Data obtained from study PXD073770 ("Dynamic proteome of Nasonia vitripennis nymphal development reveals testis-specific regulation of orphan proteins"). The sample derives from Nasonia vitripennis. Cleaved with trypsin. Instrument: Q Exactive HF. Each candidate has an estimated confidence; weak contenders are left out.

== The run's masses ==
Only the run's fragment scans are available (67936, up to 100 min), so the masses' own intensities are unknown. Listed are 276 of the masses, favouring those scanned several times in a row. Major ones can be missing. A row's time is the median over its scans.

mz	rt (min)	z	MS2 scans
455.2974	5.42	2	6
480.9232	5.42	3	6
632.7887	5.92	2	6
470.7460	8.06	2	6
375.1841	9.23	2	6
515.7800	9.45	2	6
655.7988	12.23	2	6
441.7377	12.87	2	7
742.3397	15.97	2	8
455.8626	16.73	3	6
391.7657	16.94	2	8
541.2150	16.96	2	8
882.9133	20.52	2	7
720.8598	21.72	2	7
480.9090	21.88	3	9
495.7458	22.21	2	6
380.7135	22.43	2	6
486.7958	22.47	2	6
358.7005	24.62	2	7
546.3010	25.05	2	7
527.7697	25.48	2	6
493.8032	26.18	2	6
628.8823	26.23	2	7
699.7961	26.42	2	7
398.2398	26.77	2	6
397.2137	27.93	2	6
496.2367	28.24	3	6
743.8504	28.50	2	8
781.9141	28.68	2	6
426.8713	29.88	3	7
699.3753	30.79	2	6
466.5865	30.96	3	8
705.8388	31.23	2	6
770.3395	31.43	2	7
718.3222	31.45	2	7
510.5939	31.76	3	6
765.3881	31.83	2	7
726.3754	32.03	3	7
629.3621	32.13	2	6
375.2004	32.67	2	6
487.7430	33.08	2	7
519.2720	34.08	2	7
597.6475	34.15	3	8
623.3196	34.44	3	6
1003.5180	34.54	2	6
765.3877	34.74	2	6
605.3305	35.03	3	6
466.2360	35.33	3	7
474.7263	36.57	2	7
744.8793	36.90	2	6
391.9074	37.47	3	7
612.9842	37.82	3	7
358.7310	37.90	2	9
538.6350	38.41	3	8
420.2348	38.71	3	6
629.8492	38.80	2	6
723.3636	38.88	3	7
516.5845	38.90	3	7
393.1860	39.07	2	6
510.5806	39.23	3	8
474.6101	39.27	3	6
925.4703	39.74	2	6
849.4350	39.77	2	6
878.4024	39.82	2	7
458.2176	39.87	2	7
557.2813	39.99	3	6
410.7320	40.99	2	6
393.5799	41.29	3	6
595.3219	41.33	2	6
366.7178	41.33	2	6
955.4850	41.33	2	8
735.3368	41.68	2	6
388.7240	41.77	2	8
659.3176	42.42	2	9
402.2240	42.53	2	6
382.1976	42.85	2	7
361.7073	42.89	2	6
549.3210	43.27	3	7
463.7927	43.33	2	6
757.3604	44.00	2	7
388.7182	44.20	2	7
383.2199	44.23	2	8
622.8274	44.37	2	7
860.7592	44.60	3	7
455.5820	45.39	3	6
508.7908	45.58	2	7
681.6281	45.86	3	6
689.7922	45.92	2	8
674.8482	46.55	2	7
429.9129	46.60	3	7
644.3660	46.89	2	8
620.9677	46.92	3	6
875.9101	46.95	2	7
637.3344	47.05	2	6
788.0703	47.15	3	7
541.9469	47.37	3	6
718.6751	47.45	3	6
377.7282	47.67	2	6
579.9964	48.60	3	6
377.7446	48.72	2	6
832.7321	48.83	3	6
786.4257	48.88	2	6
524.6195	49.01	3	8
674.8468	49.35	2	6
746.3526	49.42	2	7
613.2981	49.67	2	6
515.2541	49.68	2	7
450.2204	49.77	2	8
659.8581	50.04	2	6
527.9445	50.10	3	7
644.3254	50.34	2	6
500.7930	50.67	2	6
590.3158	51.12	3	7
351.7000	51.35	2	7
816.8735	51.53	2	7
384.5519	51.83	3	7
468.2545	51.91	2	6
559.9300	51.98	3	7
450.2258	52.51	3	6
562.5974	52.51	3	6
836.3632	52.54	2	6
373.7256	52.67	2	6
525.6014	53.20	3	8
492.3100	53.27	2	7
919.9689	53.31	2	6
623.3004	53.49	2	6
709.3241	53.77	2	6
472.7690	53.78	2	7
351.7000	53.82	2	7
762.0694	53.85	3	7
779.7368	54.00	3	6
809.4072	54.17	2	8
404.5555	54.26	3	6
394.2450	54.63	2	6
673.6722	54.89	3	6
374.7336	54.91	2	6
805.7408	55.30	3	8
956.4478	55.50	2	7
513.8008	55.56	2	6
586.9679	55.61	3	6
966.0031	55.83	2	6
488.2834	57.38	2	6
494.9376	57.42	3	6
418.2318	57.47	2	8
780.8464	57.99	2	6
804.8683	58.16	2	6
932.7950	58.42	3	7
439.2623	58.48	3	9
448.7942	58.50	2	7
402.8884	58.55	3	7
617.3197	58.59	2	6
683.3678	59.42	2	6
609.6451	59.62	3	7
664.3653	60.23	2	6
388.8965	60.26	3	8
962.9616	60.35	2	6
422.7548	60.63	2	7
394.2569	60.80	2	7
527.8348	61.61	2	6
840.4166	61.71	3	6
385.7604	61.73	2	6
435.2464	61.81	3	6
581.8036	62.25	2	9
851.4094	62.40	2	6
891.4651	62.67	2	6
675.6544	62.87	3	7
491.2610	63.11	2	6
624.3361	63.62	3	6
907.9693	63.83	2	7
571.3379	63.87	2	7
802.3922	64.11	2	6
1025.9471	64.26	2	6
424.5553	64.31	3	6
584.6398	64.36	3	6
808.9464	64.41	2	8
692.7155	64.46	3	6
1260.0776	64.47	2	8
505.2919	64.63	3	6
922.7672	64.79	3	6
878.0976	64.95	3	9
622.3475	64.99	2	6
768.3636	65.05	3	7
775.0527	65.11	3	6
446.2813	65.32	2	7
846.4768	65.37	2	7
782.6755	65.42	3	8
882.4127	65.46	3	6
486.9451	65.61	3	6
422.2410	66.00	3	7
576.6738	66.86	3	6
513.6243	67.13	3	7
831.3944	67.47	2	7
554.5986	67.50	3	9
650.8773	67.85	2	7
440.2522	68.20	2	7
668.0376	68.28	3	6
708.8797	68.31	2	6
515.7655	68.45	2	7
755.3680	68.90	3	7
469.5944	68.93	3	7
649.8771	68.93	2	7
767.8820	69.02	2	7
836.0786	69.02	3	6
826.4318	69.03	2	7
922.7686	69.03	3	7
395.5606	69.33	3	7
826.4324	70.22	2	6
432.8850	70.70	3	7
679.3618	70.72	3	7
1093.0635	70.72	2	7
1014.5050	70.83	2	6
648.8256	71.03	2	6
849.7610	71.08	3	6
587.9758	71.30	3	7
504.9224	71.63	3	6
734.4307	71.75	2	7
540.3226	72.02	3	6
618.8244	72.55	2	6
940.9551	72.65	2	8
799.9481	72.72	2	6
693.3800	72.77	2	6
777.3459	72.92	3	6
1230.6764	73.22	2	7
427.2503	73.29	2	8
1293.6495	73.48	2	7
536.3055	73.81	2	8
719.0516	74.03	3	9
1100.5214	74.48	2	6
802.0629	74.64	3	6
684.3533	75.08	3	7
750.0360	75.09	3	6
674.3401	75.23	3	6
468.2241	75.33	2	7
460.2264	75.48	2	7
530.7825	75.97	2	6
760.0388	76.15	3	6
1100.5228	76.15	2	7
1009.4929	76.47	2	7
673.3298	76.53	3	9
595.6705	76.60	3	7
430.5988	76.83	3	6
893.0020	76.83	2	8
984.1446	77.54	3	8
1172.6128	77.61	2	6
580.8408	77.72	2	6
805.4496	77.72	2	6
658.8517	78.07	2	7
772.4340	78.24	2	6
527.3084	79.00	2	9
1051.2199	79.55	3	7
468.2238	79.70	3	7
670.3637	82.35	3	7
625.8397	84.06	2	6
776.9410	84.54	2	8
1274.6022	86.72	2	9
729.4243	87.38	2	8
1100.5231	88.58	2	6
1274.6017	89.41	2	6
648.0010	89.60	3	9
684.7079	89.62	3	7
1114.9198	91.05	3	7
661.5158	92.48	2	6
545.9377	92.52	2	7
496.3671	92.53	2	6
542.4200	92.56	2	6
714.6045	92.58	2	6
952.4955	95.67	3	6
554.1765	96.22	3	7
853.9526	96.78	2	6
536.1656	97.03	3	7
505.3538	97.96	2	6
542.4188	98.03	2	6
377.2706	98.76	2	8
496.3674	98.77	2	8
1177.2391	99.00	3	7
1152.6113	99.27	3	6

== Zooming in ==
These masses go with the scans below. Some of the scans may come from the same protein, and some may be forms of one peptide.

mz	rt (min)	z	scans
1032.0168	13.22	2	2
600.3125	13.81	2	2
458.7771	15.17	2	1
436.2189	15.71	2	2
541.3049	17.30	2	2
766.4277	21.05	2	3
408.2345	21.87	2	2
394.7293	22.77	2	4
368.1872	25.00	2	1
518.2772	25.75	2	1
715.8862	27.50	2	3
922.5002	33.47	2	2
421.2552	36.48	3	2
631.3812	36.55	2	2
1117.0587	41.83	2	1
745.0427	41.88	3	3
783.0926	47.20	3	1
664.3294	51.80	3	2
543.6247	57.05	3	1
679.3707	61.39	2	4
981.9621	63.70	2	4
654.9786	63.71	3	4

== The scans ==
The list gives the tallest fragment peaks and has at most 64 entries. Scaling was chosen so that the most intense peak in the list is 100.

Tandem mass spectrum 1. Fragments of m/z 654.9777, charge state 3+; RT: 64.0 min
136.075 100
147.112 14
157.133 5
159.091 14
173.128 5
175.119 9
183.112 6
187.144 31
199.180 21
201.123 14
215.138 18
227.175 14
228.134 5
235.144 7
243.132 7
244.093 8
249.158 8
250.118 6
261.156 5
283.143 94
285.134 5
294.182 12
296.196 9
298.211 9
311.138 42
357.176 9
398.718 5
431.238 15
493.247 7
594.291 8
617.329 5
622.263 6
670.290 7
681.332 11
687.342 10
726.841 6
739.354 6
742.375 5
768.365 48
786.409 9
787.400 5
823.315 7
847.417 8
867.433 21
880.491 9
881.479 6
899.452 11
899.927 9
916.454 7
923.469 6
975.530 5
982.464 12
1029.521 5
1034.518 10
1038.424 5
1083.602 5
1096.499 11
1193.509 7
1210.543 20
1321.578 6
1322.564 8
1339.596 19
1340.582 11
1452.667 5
Peak annotations:
147.112	y1 +K
294.182	y2 +F
431.238	y3 +H
681.332	y5 +SY
768.365	y6 +S
982.464	y8 +DV
1210.543	y10 +NN
1339.596	y11 +E
670.290	y11^2
1452.667	y12 +I
726.841	y12^2
311.138	b2 +FY
867.433	b7
1096.499	b9 +ND
1193.509	y10-NH3
1321.578	y11-H2O
1322.564	y11-NH3
899.927	y15-NH3^2
493.247	b4-H2O
283.143	a2
173.128	int. VT-CO
183.112	int. VT-H2O
187.144	int. TI-CO
201.123	int. VT
215.138	int. TI
243.132	int. IE
244.093	int. EN
285.134	int. HF
357.176	int. IEN
136.075	Y immonium
Top hit: FYVTIENNDVSSYHFK
Est. probability: 99%
Also possible: none
Protein: Apolipophorins (100120378, A0A7M7G5E8)

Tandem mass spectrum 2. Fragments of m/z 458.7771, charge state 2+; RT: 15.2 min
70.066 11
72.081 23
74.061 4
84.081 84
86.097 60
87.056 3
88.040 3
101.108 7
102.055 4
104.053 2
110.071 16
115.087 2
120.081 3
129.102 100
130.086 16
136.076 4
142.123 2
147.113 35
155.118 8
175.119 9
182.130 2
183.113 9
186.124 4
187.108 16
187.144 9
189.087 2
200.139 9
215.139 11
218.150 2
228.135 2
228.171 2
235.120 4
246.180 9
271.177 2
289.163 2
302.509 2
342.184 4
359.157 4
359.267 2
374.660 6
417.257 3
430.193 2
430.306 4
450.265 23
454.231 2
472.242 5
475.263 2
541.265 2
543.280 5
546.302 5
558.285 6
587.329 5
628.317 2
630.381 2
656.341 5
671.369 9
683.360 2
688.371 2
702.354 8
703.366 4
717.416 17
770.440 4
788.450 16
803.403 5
Peak annotations:
147.113	y1 +K
246.180	y2 +V
359.267	y3 +L
430.306	y4 +A
630.381	y6 +AE
717.416	y7 +S
788.450	y8 +A
200.139	b2 +KA
558.285	b6
671.369	b7 +L
770.440	b8 +V
129.102	y1-H2O
130.086	y1-NH3
228.171	y2-H2O
182.130	b2-H2O
183.113	b2-NH3
235.120	b5-H2O^2
541.265	b6-NH3
101.108	a1
450.265	precursor-NH3^2
359.157	int. ASAE
72.081	V immonium
84.081	K-NH3 immonium
86.097	L/I immonium
102.055	E immonium
Top hit: KASAEALVK
Est. probability: 99%
Also possible: none
Protein: Apolipophorins (100120378, A0A7M7G5E8)

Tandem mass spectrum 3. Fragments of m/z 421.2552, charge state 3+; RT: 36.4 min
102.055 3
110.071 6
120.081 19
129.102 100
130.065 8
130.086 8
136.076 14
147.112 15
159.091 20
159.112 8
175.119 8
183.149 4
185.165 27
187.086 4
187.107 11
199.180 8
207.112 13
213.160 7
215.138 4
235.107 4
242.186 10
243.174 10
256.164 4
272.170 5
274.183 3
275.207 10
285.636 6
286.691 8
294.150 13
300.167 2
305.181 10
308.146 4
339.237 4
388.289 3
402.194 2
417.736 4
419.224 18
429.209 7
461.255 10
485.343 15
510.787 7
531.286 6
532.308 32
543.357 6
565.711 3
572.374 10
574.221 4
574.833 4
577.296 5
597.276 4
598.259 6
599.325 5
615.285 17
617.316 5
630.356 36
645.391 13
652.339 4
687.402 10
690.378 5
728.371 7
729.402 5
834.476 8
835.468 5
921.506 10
Peak annotations:
147.112	y1 +K
275.207	y2 +K
388.289	y3 +I
485.343	y4 +P
243.174	y4^2
572.374	y5 +S
286.691	y5^2
687.402	y6 +D
834.476	y7 +F
417.736	y7^2
921.506	y8 +S
461.255	y8^2
510.787	y9^2 +V
574.833	y10^2 +K
242.186	b2 +LK
690.378	b6
129.102	y1-H2O
130.086	y1-NH3
339.237	int. PIK
120.081	F immonium
Top hit: LKVSFDSPIKK
Est. probability: 99%
Also possible: none
Protein: Apolipophorins (100120378, A0A7M7G5E8)
Likely co-fragmented peptide: KGNEWILNGTK, 3+, precursor 420.56. Ions: b3 300.167, y3 305.181, y4 419.224, b4 429.209, y5 532.308, b5 615.285, y6 645.391, b6 728.371

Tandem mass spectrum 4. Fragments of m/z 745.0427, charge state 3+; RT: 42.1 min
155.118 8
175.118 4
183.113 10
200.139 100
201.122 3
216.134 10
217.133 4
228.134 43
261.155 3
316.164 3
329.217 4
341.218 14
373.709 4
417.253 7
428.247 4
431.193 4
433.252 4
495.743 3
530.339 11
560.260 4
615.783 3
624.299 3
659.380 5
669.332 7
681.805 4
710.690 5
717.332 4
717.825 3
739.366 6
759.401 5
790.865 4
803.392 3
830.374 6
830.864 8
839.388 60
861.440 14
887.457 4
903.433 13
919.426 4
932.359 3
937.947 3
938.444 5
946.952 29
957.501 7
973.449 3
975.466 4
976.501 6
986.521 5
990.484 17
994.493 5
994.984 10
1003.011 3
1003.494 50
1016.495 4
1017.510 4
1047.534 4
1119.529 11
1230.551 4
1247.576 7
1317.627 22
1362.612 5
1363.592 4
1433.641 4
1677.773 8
Peak annotations:
261.155	y2 +NK
417.253	y3 +R
530.339	y4 +I
659.380	y5 +E
373.709	y6^2 +S
861.440	y7 +D
990.484	y8 +E
495.743	y8^2
1119.529	y9 +E
560.260	y9^2
1247.576	y10 +Q
624.299	y10^2
1362.612	y11 +D
681.805	y11^2
1433.641	y12 +A
717.332	y12^2
790.865	y13^2 +F
1677.773	y14 +P
839.388	y14^2
903.433	y15^2 +K
946.952	y16^2 +S
1003.494	y17^2 +L
669.332	y17^3
228.134	b2 +NI
341.218	b3 +L
428.247	b4 +S
986.521	b9
973.449	y8-NH3
1230.551	y10-NH3
615.783	y10-NH3^2
830.374	y14-H2O^2
830.864	y14-NH3^2
937.947	y16-H2O^2
938.444	y16-NH3^2
994.493	y17-H2O^2
994.984	y17-NH3^2
200.139	a2
739.366	precursor-NH3^3
183.113	int. LS-H2O
201.122	int. LS
216.134	int. SK
316.164	int. PFA
329.217	int. LSK
431.193	int. PFAD
Top hit: NILSKPFADQEEDSEIRNK
Est. probability: 99%
Also possible: none
Protein: Apolipophorins (100120378, A0A7M7G5E8)

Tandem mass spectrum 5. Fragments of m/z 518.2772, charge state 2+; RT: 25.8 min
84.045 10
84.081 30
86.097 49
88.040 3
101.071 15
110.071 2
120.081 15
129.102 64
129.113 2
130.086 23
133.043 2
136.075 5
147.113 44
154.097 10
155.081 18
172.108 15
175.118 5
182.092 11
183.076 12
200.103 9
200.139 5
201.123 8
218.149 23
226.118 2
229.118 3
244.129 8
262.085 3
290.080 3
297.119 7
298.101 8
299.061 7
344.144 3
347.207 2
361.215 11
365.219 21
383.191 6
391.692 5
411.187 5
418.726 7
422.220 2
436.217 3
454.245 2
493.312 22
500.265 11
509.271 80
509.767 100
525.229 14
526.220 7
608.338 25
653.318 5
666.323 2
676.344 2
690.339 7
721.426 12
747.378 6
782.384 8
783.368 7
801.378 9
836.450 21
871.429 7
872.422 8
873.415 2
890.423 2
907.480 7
Peak annotations:
147.113	y1 +K
218.149	y2 +A
365.219	y3 +F
493.312	y4 +K
608.338	y5 +D
721.426	y6 +L
361.215	y6^2
836.450	y7 +D
418.726	y7^2
907.480	y8 +A
454.245	y8^2
200.103	b2 +QA
129.102	y1-H2O
130.086	y1-NH3
200.139	y2-H2O
201.123	y2-NH3
347.207	y3-H2O
182.092	b2-H2O
183.076	b2-NH3
297.119	b3-H2O
298.101	b3-NH3
411.187	b4-NH3
525.229	b5-H2O
653.318	b6-H2O
801.378	b7-NH3
871.429	b8-H2O
872.422	b8-NH3
436.217	b8-H2O^2
101.071	a1
172.108	a2
509.271	precursor-H2O^2
509.767	precursor-NH3^2
229.118	int. DL
244.129	int. DK
344.144	int. DLD
84.045	Q-NH3 immonium
84.081	K-NH3 immonium
86.097	L/I immonium
88.040	D immonium
120.081	F immonium
Top hit: QADLDKFAK
Est. probability: 99%
Also possible: none
Protein: Apolipophorins (100120378, A0A7M7G5E8)

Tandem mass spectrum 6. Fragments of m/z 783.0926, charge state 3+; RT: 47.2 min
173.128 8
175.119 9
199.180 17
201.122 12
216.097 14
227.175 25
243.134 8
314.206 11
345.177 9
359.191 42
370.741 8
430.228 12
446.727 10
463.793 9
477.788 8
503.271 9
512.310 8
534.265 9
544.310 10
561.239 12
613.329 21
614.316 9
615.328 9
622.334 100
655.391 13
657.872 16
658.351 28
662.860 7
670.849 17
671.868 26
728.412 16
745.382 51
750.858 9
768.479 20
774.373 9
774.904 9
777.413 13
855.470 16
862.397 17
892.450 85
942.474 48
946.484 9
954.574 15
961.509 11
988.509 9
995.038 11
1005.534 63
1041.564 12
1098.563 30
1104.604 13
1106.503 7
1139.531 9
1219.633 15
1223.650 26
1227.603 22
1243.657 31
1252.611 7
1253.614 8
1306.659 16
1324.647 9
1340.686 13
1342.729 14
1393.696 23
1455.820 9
Peak annotations:
359.191	y3 +PDK
544.310	y5 +GK
658.351	y6 +N
745.382	y7 +S
892.450	y8 +F
446.727	y8^2
1005.534	y9 +L
503.271	y9^2
1104.604	y10 +V
1219.633	y11 +D
1306.659	y12 +S
1393.696	y13 +S
655.391	b5
954.574	b8 +ISV
477.788	b8^2
1243.657	b11 +SSD
622.334	b11^2
1342.729	b12 +V
671.868	b12^2
1455.820	b13 +L
728.412	b13^2
995.038	b18^2
988.509	y9-NH3
613.329	b11-H2O^2
662.860	b12-H2O^2
777.413	precursor-NH3^3
173.128	int. IS-CO
201.122	int. IS
243.134	int. EI
314.206	int. IIS
Top hit: RKQEIISVSSDVLFSNGKPDK
Est. probability: 99%
Also possible: none
Protein: Apolipophorins (100120378, A0A7M7G5E8)
Likely co-fragmented peptide: LLLEGVSSSQAGHLR, 2+, precursor 783.93. Ions: y1 175.119, b2 227.175, y9 942.474, y11 1098.563, y12 1227.603, y13 1340.686

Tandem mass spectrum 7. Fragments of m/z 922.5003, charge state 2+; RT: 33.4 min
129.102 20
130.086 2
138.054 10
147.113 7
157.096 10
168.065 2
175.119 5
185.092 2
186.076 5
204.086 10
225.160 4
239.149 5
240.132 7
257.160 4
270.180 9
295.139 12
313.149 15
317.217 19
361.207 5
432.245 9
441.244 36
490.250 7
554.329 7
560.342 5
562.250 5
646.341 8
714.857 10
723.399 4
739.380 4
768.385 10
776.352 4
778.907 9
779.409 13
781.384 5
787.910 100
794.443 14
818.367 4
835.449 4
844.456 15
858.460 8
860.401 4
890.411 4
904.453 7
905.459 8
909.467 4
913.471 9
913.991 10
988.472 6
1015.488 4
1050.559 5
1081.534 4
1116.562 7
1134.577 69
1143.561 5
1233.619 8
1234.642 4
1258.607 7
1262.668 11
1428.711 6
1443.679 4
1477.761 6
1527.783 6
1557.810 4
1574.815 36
Peak annotations:
147.113	y1 +K
317.217	y3 +GL
432.245	y4 +D
560.342	y5 +K
723.399	y6 +Y
794.443	y7 +A
909.467	y8 +D
1134.577	y10 +PQ
1262.668	y11 +K
1477.761	y13 +SQ
739.380	y13^2
1574.815	y14 +P
787.910	y14^2
844.456	y15^2 +I
157.096	b2 +GV
270.180	b3 +I
1050.559	b10
1527.783	b14
130.086	y1-NH3
1116.562	y10-H2O
1557.810	y14-NH3
778.907	y14-H2O^2
779.409	y14-NH3^2
835.449	y15-H2O^2
129.102	a2
913.991	precursor-NH3^2
185.092	int. PS
257.160	int. QK
295.139	int. PSQ-H2O
313.149	int. PSQ
441.244	int. PSQK
Top hit: GVIPSQKPQDAYKDGLK
Est. probability: 99%
Also possible: none
Protein: Apolipophorins (100120378, A0A7M7G5E8)

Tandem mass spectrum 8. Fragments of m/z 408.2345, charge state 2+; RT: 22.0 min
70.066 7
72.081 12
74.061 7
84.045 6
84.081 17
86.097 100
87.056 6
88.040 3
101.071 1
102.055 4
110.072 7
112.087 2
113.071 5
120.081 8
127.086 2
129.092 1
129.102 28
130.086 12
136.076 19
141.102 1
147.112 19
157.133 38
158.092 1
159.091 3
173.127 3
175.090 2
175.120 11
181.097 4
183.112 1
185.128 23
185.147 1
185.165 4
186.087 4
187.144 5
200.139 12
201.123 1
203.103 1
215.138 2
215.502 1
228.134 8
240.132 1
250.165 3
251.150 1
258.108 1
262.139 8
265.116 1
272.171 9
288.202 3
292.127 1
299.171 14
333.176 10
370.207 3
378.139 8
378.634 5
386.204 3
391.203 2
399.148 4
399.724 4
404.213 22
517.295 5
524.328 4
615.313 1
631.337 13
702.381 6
Peak annotations:
147.112	y1 +K
262.139	y2 +D
333.176	y3 +A
404.213	y4 +A
517.295	y5 +I
631.337	y6 +N
702.381	y7 +A
185.128	b2 +LA
299.171	b3 +N
129.102	y1-H2O
130.086	y1-NH3
386.204	y4-H2O
157.133	a2
399.724	precursor-NH3^2
158.092	int. AN-CO
186.087	int. AN
200.139	int. NI-CO
228.134	int. NI
258.108	int. AAD
370.207	int. ANIA
84.081	K-NH3 immonium
86.097	L/I immonium
87.056	N immonium
88.040	D immonium
Top hit: LANIAADK
Est. probability: 99%
Also possible: none
Protein: Apolipophorins (100120378, A0A7M7G5E8)

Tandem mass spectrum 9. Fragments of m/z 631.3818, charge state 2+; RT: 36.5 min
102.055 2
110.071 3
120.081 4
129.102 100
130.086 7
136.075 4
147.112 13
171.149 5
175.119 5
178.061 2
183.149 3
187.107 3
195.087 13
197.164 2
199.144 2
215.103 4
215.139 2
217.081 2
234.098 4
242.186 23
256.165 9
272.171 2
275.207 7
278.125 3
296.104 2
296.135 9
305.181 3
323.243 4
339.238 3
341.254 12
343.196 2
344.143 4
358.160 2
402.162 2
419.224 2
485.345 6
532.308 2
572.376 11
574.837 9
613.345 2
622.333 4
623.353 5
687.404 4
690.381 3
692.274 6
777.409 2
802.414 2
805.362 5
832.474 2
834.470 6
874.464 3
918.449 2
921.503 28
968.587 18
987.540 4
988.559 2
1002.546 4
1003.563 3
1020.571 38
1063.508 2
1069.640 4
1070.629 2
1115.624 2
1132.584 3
The same neutral mass as scan 3, at another charge and at about the same time. Shared peaks include scan 3's y1, y2, y4, y5, y6, y7, y8 and y10^2.
Peak annotations:
147.112	y1 +K
275.207	y2 +K
485.345	y4 +PI
572.376	y5 +S
687.404	y6 +D
834.470	y7 +F
921.503	y8 +S
1020.571	y9 +V
574.837	y10^2 +K
242.186	b2 +LK
341.254	b3 +V
690.381	b6 +SFD
777.409	b7 +S
874.464	b8 +P
987.540	b9 +I
129.102	y1-H2O
130.086	y1-NH3
323.243	b3-H2O
187.107	int. VS
339.238	int. PIK
120.081	F immonium
Top hit: LKVSFDSPIKK
Est. probability: 99%
Also possible: none
Protein: Apolipophorins (100120378, A0A7M7G5E8)

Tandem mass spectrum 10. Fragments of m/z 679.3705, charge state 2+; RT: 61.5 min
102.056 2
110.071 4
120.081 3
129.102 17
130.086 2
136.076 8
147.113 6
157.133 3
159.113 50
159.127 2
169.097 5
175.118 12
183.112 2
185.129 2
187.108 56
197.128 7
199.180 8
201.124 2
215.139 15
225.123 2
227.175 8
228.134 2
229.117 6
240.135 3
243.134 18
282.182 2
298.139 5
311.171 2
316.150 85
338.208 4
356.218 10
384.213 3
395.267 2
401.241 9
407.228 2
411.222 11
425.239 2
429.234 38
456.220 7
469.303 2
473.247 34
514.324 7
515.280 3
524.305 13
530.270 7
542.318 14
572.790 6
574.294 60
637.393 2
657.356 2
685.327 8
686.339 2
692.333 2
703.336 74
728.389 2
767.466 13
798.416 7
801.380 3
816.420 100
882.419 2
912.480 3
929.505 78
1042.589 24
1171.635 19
Peak annotations:
175.118	y1 +R
473.247	y4 +PNS
574.294	y5 +T
703.336	y6 +E
816.420	y7 +L
929.505	y8 +L
1042.589	y9 +I
1171.635	y10 +E
187.108	b2 +SV
316.150	b3 +E
429.234	b4 +I
542.318	b5 +L
456.220	y4-NH3
685.327	y6-H2O
798.416	y7-H2O
912.480	y8-NH3
169.097	b2-H2O
298.139	b3-H2O
411.222	b4-H2O
524.305	b5-H2O
637.393	b6-H2O
159.113	a2
401.241	a4
514.324	a5
199.180	int. IL-CO
201.124	int. VE-CO
215.139	int. EI-CO
225.123	int. EI-H2O
227.175	int. IL
229.117	int. VE
243.134	int. EI
338.208	int. EIL-H2O
356.218	int. EIL
469.303	int. EILL
102.056	E immonium
Top hit: SVEILLETPNSR
Est. probability: 99%
Also possible: none
Protein: Apolipophorins (100120378, A0A7M7G5E8)

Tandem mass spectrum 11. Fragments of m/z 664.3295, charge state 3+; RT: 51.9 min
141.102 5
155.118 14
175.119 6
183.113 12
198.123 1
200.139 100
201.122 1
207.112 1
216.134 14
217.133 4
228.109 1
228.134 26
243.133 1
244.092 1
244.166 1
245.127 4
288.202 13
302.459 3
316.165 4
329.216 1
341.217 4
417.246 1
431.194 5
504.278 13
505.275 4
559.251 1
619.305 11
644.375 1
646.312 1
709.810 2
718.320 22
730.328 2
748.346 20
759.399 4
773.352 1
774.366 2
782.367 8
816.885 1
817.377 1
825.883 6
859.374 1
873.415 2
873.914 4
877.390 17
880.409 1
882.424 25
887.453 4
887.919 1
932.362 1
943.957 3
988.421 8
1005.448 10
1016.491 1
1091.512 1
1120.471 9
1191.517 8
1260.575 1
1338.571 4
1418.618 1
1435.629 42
Compared with scan 4, the neutral mass is about 242.14 Da lighter. Shared peaks include that scan's b2 and b3. Moved by the same mass: scan 4's y3 to 175.119 (y1 here), y4 to 288.202 (y2 here), y5 to 417.246 (y3 here), y7 to 619.305 (y5 here), y8 to 748.346 (y6 here).
Peak annotations:
175.119	y1 +R
288.202	y2 +I
417.246	y3 +E
504.278	y4 +S
619.305	y5 +D
748.346	y6 +E
877.390	y7 +E
1005.448	y8 +Q
1120.471	y9 +D
1191.517	y10 +A
1338.571	y11 +F
1435.629	y12 +P
718.320	y12^2
782.367	y13^2 +K
825.883	y14^2 +S
882.424	y15^2 +L
228.134	b2 +NI
341.217	b3 +L
730.328	y6-H2O
859.374	y7-H2O
988.421	y8-NH3
1418.618	y12-NH3
709.810	y12-NH3^2
816.885	y14-H2O^2
817.377	y14-NH3^2
873.415	y15-H2O^2
873.914	y15-NH3^2
200.139	a2
183.113	int. LS-H2O
198.123	int. SK-H2O
201.122	int. LS
216.134	int. SK
217.133	int. PF-CO
243.133	int. EI
244.092	int. DQ
245.127	int. PF
316.165	int. PFA
329.216	int. LSK
431.194	int. PFAD
559.251	int. PFADQ
Top hit: NILSKPFADQEEDSEIR
Est. probability: 99%
Also possible: none
Protein: Apolipophorins (100120378, A0A7M7G5E8)

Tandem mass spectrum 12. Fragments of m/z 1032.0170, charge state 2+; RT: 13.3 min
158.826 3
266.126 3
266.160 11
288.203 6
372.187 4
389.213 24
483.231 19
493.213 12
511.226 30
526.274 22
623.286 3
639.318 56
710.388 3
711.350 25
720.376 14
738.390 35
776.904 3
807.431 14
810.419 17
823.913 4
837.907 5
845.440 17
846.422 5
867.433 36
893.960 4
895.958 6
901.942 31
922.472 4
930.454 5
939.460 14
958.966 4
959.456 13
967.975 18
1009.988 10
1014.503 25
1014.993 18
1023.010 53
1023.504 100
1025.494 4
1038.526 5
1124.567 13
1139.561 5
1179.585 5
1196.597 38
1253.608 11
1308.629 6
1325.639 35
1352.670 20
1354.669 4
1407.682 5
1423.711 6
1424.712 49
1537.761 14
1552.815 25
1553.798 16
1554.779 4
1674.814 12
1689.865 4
Peak annotations:
389.213	y4
526.274	y5 +H
711.350	y7 +AN
810.419	y8 +V
939.460	y9 +E
1038.526	y10 +V
1139.561	y11 +T
1196.597	y12 +G
1325.639	y13 +E
1424.712	y14 +V
1552.815	y15 +K
776.904	y15^2
1689.865	y16 +H
845.440	y16^2
895.958	y17^2 +T
511.226	b5
639.318	b6 +K
738.390	b7 +V
867.433	b8 +E
1025.494	b10 +GT
1124.567	b11 +V
1253.608	b12 +E
1352.670	b13 +V
1423.711	b14 +A
1537.761	b15 +N
1674.814	b16 +H
837.907	b16^2
901.942	b17^2 +Q
930.454	b18^2 +G
958.966	b19^2 +G
372.187	y4-NH3
623.286	y6-NH3
1179.585	y12-NH3
1308.629	y13-NH3
1407.682	y14-NH3
493.213	b5-H2O
720.376	b7-H2O
483.231	a5
710.388	a7
1023.010	precursor-H2O^2
1023.504	precursor-NH3^2
266.126	int. HQ
266.160	int. HK
Top hit: SGQTHKVEGTVEVANHQGGK
Est. probability: 99%
Also possible: none
Protein: Apolipophorins (100120378, A0A7M7G5E8)

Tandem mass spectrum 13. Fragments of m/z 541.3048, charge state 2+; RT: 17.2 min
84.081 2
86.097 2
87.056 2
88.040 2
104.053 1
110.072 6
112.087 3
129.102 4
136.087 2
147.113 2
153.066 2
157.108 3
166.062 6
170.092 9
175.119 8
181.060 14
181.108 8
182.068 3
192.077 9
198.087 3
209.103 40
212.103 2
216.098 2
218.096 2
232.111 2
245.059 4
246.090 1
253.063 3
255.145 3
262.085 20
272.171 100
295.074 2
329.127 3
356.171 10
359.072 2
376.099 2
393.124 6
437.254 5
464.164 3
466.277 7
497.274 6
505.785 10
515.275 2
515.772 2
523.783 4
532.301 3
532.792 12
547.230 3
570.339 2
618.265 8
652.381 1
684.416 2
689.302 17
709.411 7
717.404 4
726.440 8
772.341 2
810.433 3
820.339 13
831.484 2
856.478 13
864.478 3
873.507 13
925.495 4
Peak annotations:
175.119	y1 +R
272.171	y2 +P
726.440	y6
873.507	y7 +F
437.254	y7^2
505.785	y8^2 +H
209.103	b2 +AH
356.171	b3 +F
810.433	b7
157.108	y1-H2O
255.145	y2-NH3
709.411	y6-NH3
856.478	y7-NH3
497.274	y8-NH3^2
181.108	a2
532.301	precursor-H2O^2
532.792	precursor-NH3^2
86.097	L/I immonium
110.072	H immonium
112.087	R-NH3 immonium
Top hit: AHFGQIRPR
Est. probability: 99%
Also possible: none
Protein: Apolipophorins (100120378, A0A7M7G5E8)
Likely co-fragmented peptide: NM[Oxidation]MAAC[Carbamidomethyl]DPR, 2+, precursor 541.21. Ions: b2 262.085, b3 393.124, b4 464.164, y4 547.230, y5 618.265, y6 689.302, y7 820.339

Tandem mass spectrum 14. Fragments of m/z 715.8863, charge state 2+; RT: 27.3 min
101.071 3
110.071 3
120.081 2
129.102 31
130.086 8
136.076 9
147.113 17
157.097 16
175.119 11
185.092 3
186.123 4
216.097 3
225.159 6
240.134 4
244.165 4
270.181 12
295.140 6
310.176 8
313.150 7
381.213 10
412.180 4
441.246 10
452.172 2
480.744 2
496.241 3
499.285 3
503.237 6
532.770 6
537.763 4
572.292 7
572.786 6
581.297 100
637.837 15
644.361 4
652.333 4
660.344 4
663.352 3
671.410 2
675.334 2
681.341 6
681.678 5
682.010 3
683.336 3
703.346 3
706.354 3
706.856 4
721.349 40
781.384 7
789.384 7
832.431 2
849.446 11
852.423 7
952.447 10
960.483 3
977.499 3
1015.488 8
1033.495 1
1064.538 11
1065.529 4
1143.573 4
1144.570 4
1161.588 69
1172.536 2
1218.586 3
Against scan 7, this peptide measures about 413.23 Da lighter. The peaks in common include that scan's b2, b3 and y1. Shifted by that mass: scan 7's y6 to 310.176 (y2 here), y7 to 381.213 (y3 here), y8 to 496.241 (y4 here), y10 to 721.349 (y6 here), y11 to 849.446 (y7 here).
Peak annotations:
147.113	y1 +K
310.176	y2 +Y
381.213	y3 +A
496.241	y4 +D
721.349	y6 +PQ
849.446	y7 +K
977.499	y8 +Q
1064.538	y9 +S
532.770	y9^2
1161.588	y10 +P
581.297	y10^2
637.837	y11^2 +I
157.097	b2 +GV
270.181	b3 +I
130.086	y1-NH3
703.346	y6-H2O
960.483	y8-NH3
480.744	y8-NH3^2
1143.573	y10-H2O
1144.570	y10-NH3
572.292	y10-H2O^2
572.786	y10-NH3^2
129.102	a2
185.092	int. PS
216.097	int. SQ
295.140	int. PSQ-H2O
313.150	int. PSQ
412.180	int. PQDA
441.246	int. PSQK
101.071	Q immonium
136.076	Y immonium
Top hit: GVIPSQKPQDAYK
Est. probability: 99%
Also possible: none
Protein: Apolipophorins (100120378, A0A7M7G5E8)

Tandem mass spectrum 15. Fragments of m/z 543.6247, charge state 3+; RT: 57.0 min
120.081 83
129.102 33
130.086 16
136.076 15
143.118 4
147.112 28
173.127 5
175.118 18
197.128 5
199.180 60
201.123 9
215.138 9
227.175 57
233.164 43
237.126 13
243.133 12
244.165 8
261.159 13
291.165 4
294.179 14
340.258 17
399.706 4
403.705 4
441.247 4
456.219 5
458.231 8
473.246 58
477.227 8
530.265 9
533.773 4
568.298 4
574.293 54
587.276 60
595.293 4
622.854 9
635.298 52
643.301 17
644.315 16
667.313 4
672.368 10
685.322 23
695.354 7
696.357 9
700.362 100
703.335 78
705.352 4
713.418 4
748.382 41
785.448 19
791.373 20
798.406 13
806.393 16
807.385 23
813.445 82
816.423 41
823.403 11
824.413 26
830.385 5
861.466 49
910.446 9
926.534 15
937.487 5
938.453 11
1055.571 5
Compared with scan 10, this peptide measures about 271.13 Da heavier. Shared peaks include scan 10's y1, y4, y5, y6 and y7. Moved by the same mass: that scan's b2 to 458.231 (b4 here), b3 to 587.276 (b5 here), b4 to 700.362 (b6 here), b5 to 813.445 (b7 here).
Peak annotations:
175.118	y1 +R
473.246	y4 +PNS
237.126	y4^2
574.293	y5 +T
703.335	y6 +E
816.423	y7 +L
458.231	b4
587.276	b5 +E
700.362	b6 +I
813.445	b7 +L
926.534	b8 +L
1055.571	b9 +E
456.219	y4-NH3
685.322	y6-H2O
798.406	y7-H2O
399.706	y7-H2O^2
672.368	a6
785.448	a7
199.180	int. IL-CO
215.138	int. EI-CO
227.175	int. IL
243.133	int. EI
340.258	int. ILL
Top hit: DRSVEILLETPNSR
Est. probability: 99%
Also possible: none
Protein: Apolipophorins (100120378, A0A7M7G5E8)

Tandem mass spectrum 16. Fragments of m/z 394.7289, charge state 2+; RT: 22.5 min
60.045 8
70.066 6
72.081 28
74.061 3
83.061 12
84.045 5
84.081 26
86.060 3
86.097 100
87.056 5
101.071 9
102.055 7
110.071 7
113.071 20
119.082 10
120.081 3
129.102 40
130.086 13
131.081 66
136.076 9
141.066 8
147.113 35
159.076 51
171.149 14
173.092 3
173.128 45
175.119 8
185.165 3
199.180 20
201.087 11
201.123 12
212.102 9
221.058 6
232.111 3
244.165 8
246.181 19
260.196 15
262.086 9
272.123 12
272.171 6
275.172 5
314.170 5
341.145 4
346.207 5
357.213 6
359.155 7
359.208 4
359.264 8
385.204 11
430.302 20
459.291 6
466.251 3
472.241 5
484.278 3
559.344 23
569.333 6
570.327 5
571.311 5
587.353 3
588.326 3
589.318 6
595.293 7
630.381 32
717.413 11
Compared with scan 2, the neutral mass is about 128.10 Da lighter. Shared peaks include scan 2's y1, y2, y3, y4, y6 and y7.
Peak annotations:
147.113	y1 +K
246.181	y2 +V
359.264	y3 +L
430.302	y4 +A
559.344	y5 +E
630.381	y6 +A
717.413	y7 +S
359.208	y7^2
159.076	b2 +AS
359.155	b4 +AE
129.102	y1-H2O
130.086	y1-NH3
141.066	b2-H2O
212.102	b3-H2O
341.145	b4-H2O
131.081	a2
173.092	int. AE-CO
201.087	int. AE
272.123	int. AEA
314.170	int. EAL
385.204	int. AEAL
60.045	S immonium
72.081	V immonium
84.045	E-H2O immonium
84.081	K-NH3 immonium
86.097	L/I immonium
102.055	E immonium
Top hit: ASAEALVK
Est. probability: 99%
Also possible: none
Protein: Apolipophorins (100120378, A0A7M7G5E8)

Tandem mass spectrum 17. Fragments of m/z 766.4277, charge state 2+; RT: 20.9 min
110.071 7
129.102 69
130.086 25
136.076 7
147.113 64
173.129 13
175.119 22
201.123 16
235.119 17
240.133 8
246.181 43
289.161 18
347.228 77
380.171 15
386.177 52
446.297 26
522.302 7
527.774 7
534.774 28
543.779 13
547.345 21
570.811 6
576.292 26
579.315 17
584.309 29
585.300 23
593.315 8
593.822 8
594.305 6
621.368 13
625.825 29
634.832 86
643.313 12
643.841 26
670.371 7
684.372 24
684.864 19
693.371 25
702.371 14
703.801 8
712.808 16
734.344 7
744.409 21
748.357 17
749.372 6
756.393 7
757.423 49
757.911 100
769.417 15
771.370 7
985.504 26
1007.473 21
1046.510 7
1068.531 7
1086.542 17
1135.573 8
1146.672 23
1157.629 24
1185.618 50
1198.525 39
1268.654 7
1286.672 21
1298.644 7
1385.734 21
Peak annotations:
147.113	y1 +K
246.181	y2 +V
347.228	y3 +T
446.297	y4 +V
547.345	y5 +T
1146.672	y10
386.177	b3 +RND
643.313	b5 +KE
771.370	b6 +Q
985.504	b8 +TL
1086.542	b9 +T
543.779	b9^2
1185.618	b10 +V
593.315	b10^2
1286.672	b11 +T
643.841	b11^2
1385.734	b12 +V
693.371	b12^2
129.102	y1-H2O
130.086	y1-NH3
1068.531	b9-H2O
534.774	b9-H2O^2
584.309	b10-H2O^2
1268.654	b11-H2O
634.832	b11-H2O^2
684.372	b12-H2O^2
684.864	b12-NH3^2
1157.629	a10
757.423	precursor-H2O^2
757.911	precursor-NH3^2
173.129	int. TV-CO
201.123	int. TV
593.822	b10^2 13C
Top hit: RNDKEQTLTVTVK
Est. probability: 99%
Also possible: none
Protein: Apolipophorins (100120378, A0A7M7G5E8)

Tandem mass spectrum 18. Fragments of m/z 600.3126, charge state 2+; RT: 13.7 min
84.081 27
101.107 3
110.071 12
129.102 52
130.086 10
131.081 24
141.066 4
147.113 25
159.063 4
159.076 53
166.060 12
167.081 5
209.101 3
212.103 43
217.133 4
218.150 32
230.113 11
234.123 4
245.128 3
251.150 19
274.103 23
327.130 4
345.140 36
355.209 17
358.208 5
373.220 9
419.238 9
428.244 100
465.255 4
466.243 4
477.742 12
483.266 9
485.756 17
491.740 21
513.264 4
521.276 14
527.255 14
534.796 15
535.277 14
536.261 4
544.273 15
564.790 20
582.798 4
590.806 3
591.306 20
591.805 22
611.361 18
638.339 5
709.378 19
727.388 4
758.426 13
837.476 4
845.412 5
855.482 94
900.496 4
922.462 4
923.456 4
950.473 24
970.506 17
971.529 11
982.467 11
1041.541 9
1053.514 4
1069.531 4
Peak annotations:
147.113	y1 +K
218.150	y2 +A
355.209	y3 +H
483.266	y4 +Q
611.361	y5 +K
758.426	y6 +F
855.482	y7 +P
428.244	y7^2
970.506	y8 +D
485.756	y8^2
1041.541	y9 +A
521.276	y9^2
564.790	y10^2 +S
159.076	b2 +AS
230.113	b3 +A
345.140	b4 +D
845.412	b8
982.467	b9 +H
491.740	b9^2
1053.514	b10 +A
527.255	b10^2
129.102	y1-H2O
130.086	y1-NH3
465.255	y4-H2O
466.243	y4-NH3
141.066	b2-H2O
212.103	b3-H2O
327.130	b4-H2O
131.081	a2
591.306	precursor-H2O^2
591.805	precursor-NH3^2
209.101	int. HA
217.133	int. PF-CO
245.128	int. PF
274.103	int. SAD
373.220	int. PFK
638.339	int. PFKQH
709.378	int. PFKQHA
84.081	K-NH3 immonium
101.107	K immonium
110.071	H immonium
Top hit: ASADPFKQHAK
Est. probability: 99%
Also possible: none
Protein: Apolipophorins (100120378, A0A7M7G5E8)

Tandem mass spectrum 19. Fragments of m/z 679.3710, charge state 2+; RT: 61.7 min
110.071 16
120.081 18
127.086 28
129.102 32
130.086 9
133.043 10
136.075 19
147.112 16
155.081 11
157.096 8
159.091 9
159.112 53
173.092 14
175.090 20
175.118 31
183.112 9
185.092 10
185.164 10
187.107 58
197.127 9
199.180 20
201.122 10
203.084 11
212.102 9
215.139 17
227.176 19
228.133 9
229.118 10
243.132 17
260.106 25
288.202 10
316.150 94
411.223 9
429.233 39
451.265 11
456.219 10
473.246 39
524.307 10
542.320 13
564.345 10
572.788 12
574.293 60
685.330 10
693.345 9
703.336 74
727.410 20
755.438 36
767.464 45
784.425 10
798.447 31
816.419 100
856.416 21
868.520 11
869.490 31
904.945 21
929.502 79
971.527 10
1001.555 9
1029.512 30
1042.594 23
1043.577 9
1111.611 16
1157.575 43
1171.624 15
The same precursor as scan 10 and at about the same time. Recurring here: scan 10's y1, y4, y5, y6, y7, y8, y9 and y10.
Peak annotations:
175.118	y1 +R
473.246	y4 +PNS
574.293	y5 +T
703.336	y6 +E
816.419	y7 +L
929.502	y8 +L
1042.594	y9 +I
1171.624	y10 +E
187.107	b2 +SV
316.150	b3 +E
429.233	b4 +I
542.320	b5 +L
456.219	y4-NH3
685.330	y6-H2O
411.223	b4-H2O
524.307	b5-H2O
159.112	a2
199.180	int. IL-CO
201.122	int. VE-CO
212.102	int. PN
215.139	int. EI-CO
227.176	int. IL
229.118	int. VE
243.132	int. EI
Top hit: SVEILLETPNSR
Est. probability: 99%
Also possible: none
Protein: Apolipophorins (100120378, A0A7M7G5E8)

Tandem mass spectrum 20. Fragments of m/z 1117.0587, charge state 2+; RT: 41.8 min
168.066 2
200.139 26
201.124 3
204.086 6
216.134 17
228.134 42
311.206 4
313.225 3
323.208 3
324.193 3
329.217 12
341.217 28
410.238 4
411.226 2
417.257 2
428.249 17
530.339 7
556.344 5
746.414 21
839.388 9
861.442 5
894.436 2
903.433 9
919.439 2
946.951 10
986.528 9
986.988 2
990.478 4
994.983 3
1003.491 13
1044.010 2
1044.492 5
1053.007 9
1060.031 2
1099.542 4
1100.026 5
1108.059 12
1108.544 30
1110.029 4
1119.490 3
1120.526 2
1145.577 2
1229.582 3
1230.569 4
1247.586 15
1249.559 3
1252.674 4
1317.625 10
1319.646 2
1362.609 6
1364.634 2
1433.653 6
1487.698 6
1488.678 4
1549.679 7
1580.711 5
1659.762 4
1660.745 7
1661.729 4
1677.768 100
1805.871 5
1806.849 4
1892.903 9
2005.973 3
The same neutral mass as scan 4, at another charge and at about the same time. Recurring here: scan 4's y10, y11, y12, y14, y14^2, y15^2, y16^2 and y17^2.
Peak annotations:
417.257	y3 +RNK
530.339	y4 +I
746.414	y6 +SE
861.442	y7 +D
990.478	y8 +E
1247.586	y10 +QE
1362.609	y11 +D
1433.653	y12 +A
1580.711	y13 +F
1677.768	y14 +P
839.388	y14^2
1805.871	y15 +K
903.433	y15^2
1892.903	y16 +S
946.951	y16^2
2005.973	y17 +L
1003.491	y17^2
1060.031	y18^2 +I
228.134	b2 +NI
341.217	b3 +L
428.249	b4 +S
556.344	b5 +K
986.528	b9
1487.698	b13
986.988	b17^2
1044.010	b18^2 +N
1229.582	y10-H2O
1659.762	y14-H2O
1660.745	y14-NH3
894.436	y15-H2O^2
994.983	y17-NH3^2
323.208	b3-H2O
324.193	b3-NH3
410.238	b4-H2O
411.226	b4-NH3
200.139	a2
313.225	a3
1108.059	precursor-H2O^2
1108.544	precursor-NH3^2
201.124	int. LS
216.134	int. SK
311.206	int. LSK-H2O
329.217	int. LSK
Top hit: NILSKPFADQEEDSEIRNK
Est. probability: 99%
Also possible: none
Protein: Apolipophorins (100120378, A0A7M7G5E8)

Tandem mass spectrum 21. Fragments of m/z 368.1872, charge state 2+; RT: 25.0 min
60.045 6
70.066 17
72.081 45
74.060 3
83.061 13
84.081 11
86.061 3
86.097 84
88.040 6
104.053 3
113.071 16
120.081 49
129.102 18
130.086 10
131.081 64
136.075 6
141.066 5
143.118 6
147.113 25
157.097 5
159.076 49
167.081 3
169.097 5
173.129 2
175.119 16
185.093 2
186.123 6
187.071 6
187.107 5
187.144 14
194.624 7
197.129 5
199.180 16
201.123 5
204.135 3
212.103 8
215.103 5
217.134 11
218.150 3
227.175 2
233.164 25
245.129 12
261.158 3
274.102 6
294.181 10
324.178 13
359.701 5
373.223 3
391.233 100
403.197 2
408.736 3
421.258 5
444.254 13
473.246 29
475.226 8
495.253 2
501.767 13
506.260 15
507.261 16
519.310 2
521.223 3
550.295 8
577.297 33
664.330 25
Against scan 18, the neutral mass is about 464.25 Da lighter. Shared peaks include that scan's b2 and y1. Moved by the same mass: scan 18's y6 to 294.181 (y2 here), y7 to 391.233 (y3 here), y8 to 506.260 (y4 here), y9 to 577.297 (y5 here).
Peak annotations:
147.113	y1 +K
294.181	y2 +F
391.233	y3 +P
506.260	y4 +D
577.297	y5 +A
664.330	y6 +S
159.076	b2 +AS
129.102	y1-H2O
130.086	y1-NH3
373.223	y3-H2O
141.066	b2-H2O
212.103	b3-H2O
131.081	a2
187.071	int. AD
217.134	int. PF-CO
245.129	int. PF
274.102	int. SAD
60.045	S immonium
70.066	P immonium
84.081	K-NH3 immonium
88.040	D immonium
120.081	F immonium
Top hit: ASADPFK
Est. probability: 99%
Also possible: none
Protein: Apolipophorins (100120378, A0A7M7G5E8)

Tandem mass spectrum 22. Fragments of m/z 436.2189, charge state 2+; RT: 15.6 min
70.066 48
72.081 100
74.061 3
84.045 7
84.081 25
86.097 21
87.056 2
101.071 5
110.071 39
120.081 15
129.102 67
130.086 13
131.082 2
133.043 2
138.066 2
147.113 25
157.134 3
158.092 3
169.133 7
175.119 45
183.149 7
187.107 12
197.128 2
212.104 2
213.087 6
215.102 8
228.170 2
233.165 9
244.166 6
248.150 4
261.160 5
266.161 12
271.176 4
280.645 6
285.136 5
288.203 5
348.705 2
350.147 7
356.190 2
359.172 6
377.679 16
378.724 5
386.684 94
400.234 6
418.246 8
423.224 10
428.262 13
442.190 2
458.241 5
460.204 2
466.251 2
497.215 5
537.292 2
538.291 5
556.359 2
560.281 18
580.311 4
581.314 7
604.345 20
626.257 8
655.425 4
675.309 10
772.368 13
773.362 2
Peak annotations:
147.113	y1 +K
423.224	y3 +FE
560.281	y4 +H
280.645	y4^2
675.309	y5 +D
772.368	y6 +P
386.684	y6^2
197.128	b2 +VP
129.102	y1-H2O
130.086	y1-NH3
377.679	y6-H2O^2
169.133	a2
213.087	int. PD
285.136	int. HF
350.147	int. PDH
497.215	int. PDHF
626.257	int. PDHFE
70.066	P immonium
72.081	V immonium
84.045	E-H2O immonium
84.081	K-NH3 immonium
110.071	H immonium
120.081	F immonium
Top hit: VPDHFEK
Est. probability: 99%
Also possible: none
Protein: Apolipophorins (100120378, A0A7M7G5E8)

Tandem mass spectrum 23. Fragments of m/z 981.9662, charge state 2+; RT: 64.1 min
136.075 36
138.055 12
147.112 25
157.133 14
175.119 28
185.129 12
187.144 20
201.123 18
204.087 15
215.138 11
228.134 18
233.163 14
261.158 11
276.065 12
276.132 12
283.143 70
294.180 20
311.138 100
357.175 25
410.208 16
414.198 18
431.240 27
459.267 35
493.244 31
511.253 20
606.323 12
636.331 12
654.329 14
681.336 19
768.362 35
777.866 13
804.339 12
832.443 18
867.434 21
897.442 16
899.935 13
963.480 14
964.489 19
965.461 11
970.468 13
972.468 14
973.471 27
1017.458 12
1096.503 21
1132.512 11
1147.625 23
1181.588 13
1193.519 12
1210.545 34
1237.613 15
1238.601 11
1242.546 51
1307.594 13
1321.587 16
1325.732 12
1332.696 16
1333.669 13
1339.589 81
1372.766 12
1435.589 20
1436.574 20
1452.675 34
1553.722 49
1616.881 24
Same neutral mass as scan 1, in a different charge state and at about the same time. The peaks in common include that scan's y1, y2, y3, y5, y6, y10, y11 and y12.
Peak annotations:
147.112	y1 +K
294.180	y2 +F
431.240	y3 +H
681.336	y5 +SY
768.362	y6 +S
1210.545	y10
1339.589	y11 +E
1452.675	y12 +I
1553.722	y13 +T
311.138	b2 +FY
410.208	b3 +V
511.253	b4 +T
867.434	b7 +IEN
1096.503	b9 +ND
1193.519	y10-NH3
1321.587	y11-H2O
493.244	b4-H2O
606.323	b5-H2O
283.143	a2
187.144	int. TI-CO
201.123	int. VT
215.138	int. TI
357.175	int. IEN
136.075	Y immonium
Top hit: FYVTIENNDVSSYHFK
Est. probability: 99%
Also possible: none
Protein: Apolipophorins (100120378, A0A7M7G5E8)

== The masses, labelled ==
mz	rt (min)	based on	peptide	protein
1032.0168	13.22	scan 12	SGQTHKVEGTVEVANHQGGK	Apolipophorins (A0A7M7G5E8)
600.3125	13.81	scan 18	ASADPFKQHAK	Apolipophorins (A0A7M7G5E8)
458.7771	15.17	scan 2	KASAEALVK	Apolipophorins (A0A7M7G5E8)
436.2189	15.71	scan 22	VPDHFEK	Apolipophorins (A0A7M7G5E8)
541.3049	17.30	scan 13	AHFGQIRPR	Apolipophorins (A0A7M7G5E8)
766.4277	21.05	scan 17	RNDKEQTLTVTVK	Apolipophorins (A0A7M7G5E8)
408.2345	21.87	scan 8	LANIAADK	Apolipophorins (A0A7M7G5E8)
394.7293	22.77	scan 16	ASAEALVK	Apolipophorins (A0A7M7G5E8)
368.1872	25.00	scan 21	ASADPFK	Apolipophorins (A0A7M7G5E8)
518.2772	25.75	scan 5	QADLDKFAK	Apolipophorins (A0A7M7G5E8)
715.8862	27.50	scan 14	GVIPSQKPQDAYK	Apolipophorins (A0A7M7G5E8)
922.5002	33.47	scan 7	GVIPSQKPQDAYKDGLK	Apolipophorins (A0A7M7G5E8)
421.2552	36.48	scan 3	LKVSFDSPIKK	Apolipophorins (A0A7M7G5E8)
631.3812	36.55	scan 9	LKVSFDSPIKK	Apolipophorins (A0A7M7G5E8)
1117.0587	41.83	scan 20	NILSKPFADQEEDSEIRNK	Apolipophorins (A0A7M7G5E8)
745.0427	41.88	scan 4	NILSKPFADQEEDSEIRNK	Apolipophorins (A0A7M7G5E8)
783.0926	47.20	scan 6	RKQEIISVSSDVLFSNGKPDK	Apolipophorins (A0A7M7G5E8)
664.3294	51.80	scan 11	NILSKPFADQEEDSEIR	Apolipophorins (A0A7M7G5E8)
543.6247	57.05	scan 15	DRSVEILLETPNSR	Apolipophorins (A0A7M7G5E8)
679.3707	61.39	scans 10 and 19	SVEILLETPNSR	Apolipophorins (A0A7M7G5E8)
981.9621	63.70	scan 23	FYVTIENNDVSSYHFK	Apolipophorins (A0A7M7G5E8)
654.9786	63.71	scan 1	FYVTIENNDVSSYHFK	Apolipophorins (A0A7M7G5E8)

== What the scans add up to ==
- Scans 1, 2, 3, 4, 5, 6, 7, 8, 9, 10, 11, 12, 13, 14, 15, 16, 17, 18, 19, 20, 21, 22 and 23: 19 peptides of Apolipophorins (100120378, A0A7M7G5E8). These scans cover residues 489-496, 520-538, 580-599, 681-697, 722-730, 909-929, 984-999, 1009-1022, 1041-1072, 1100-1106 and 1118-1137 of its 3385 residues.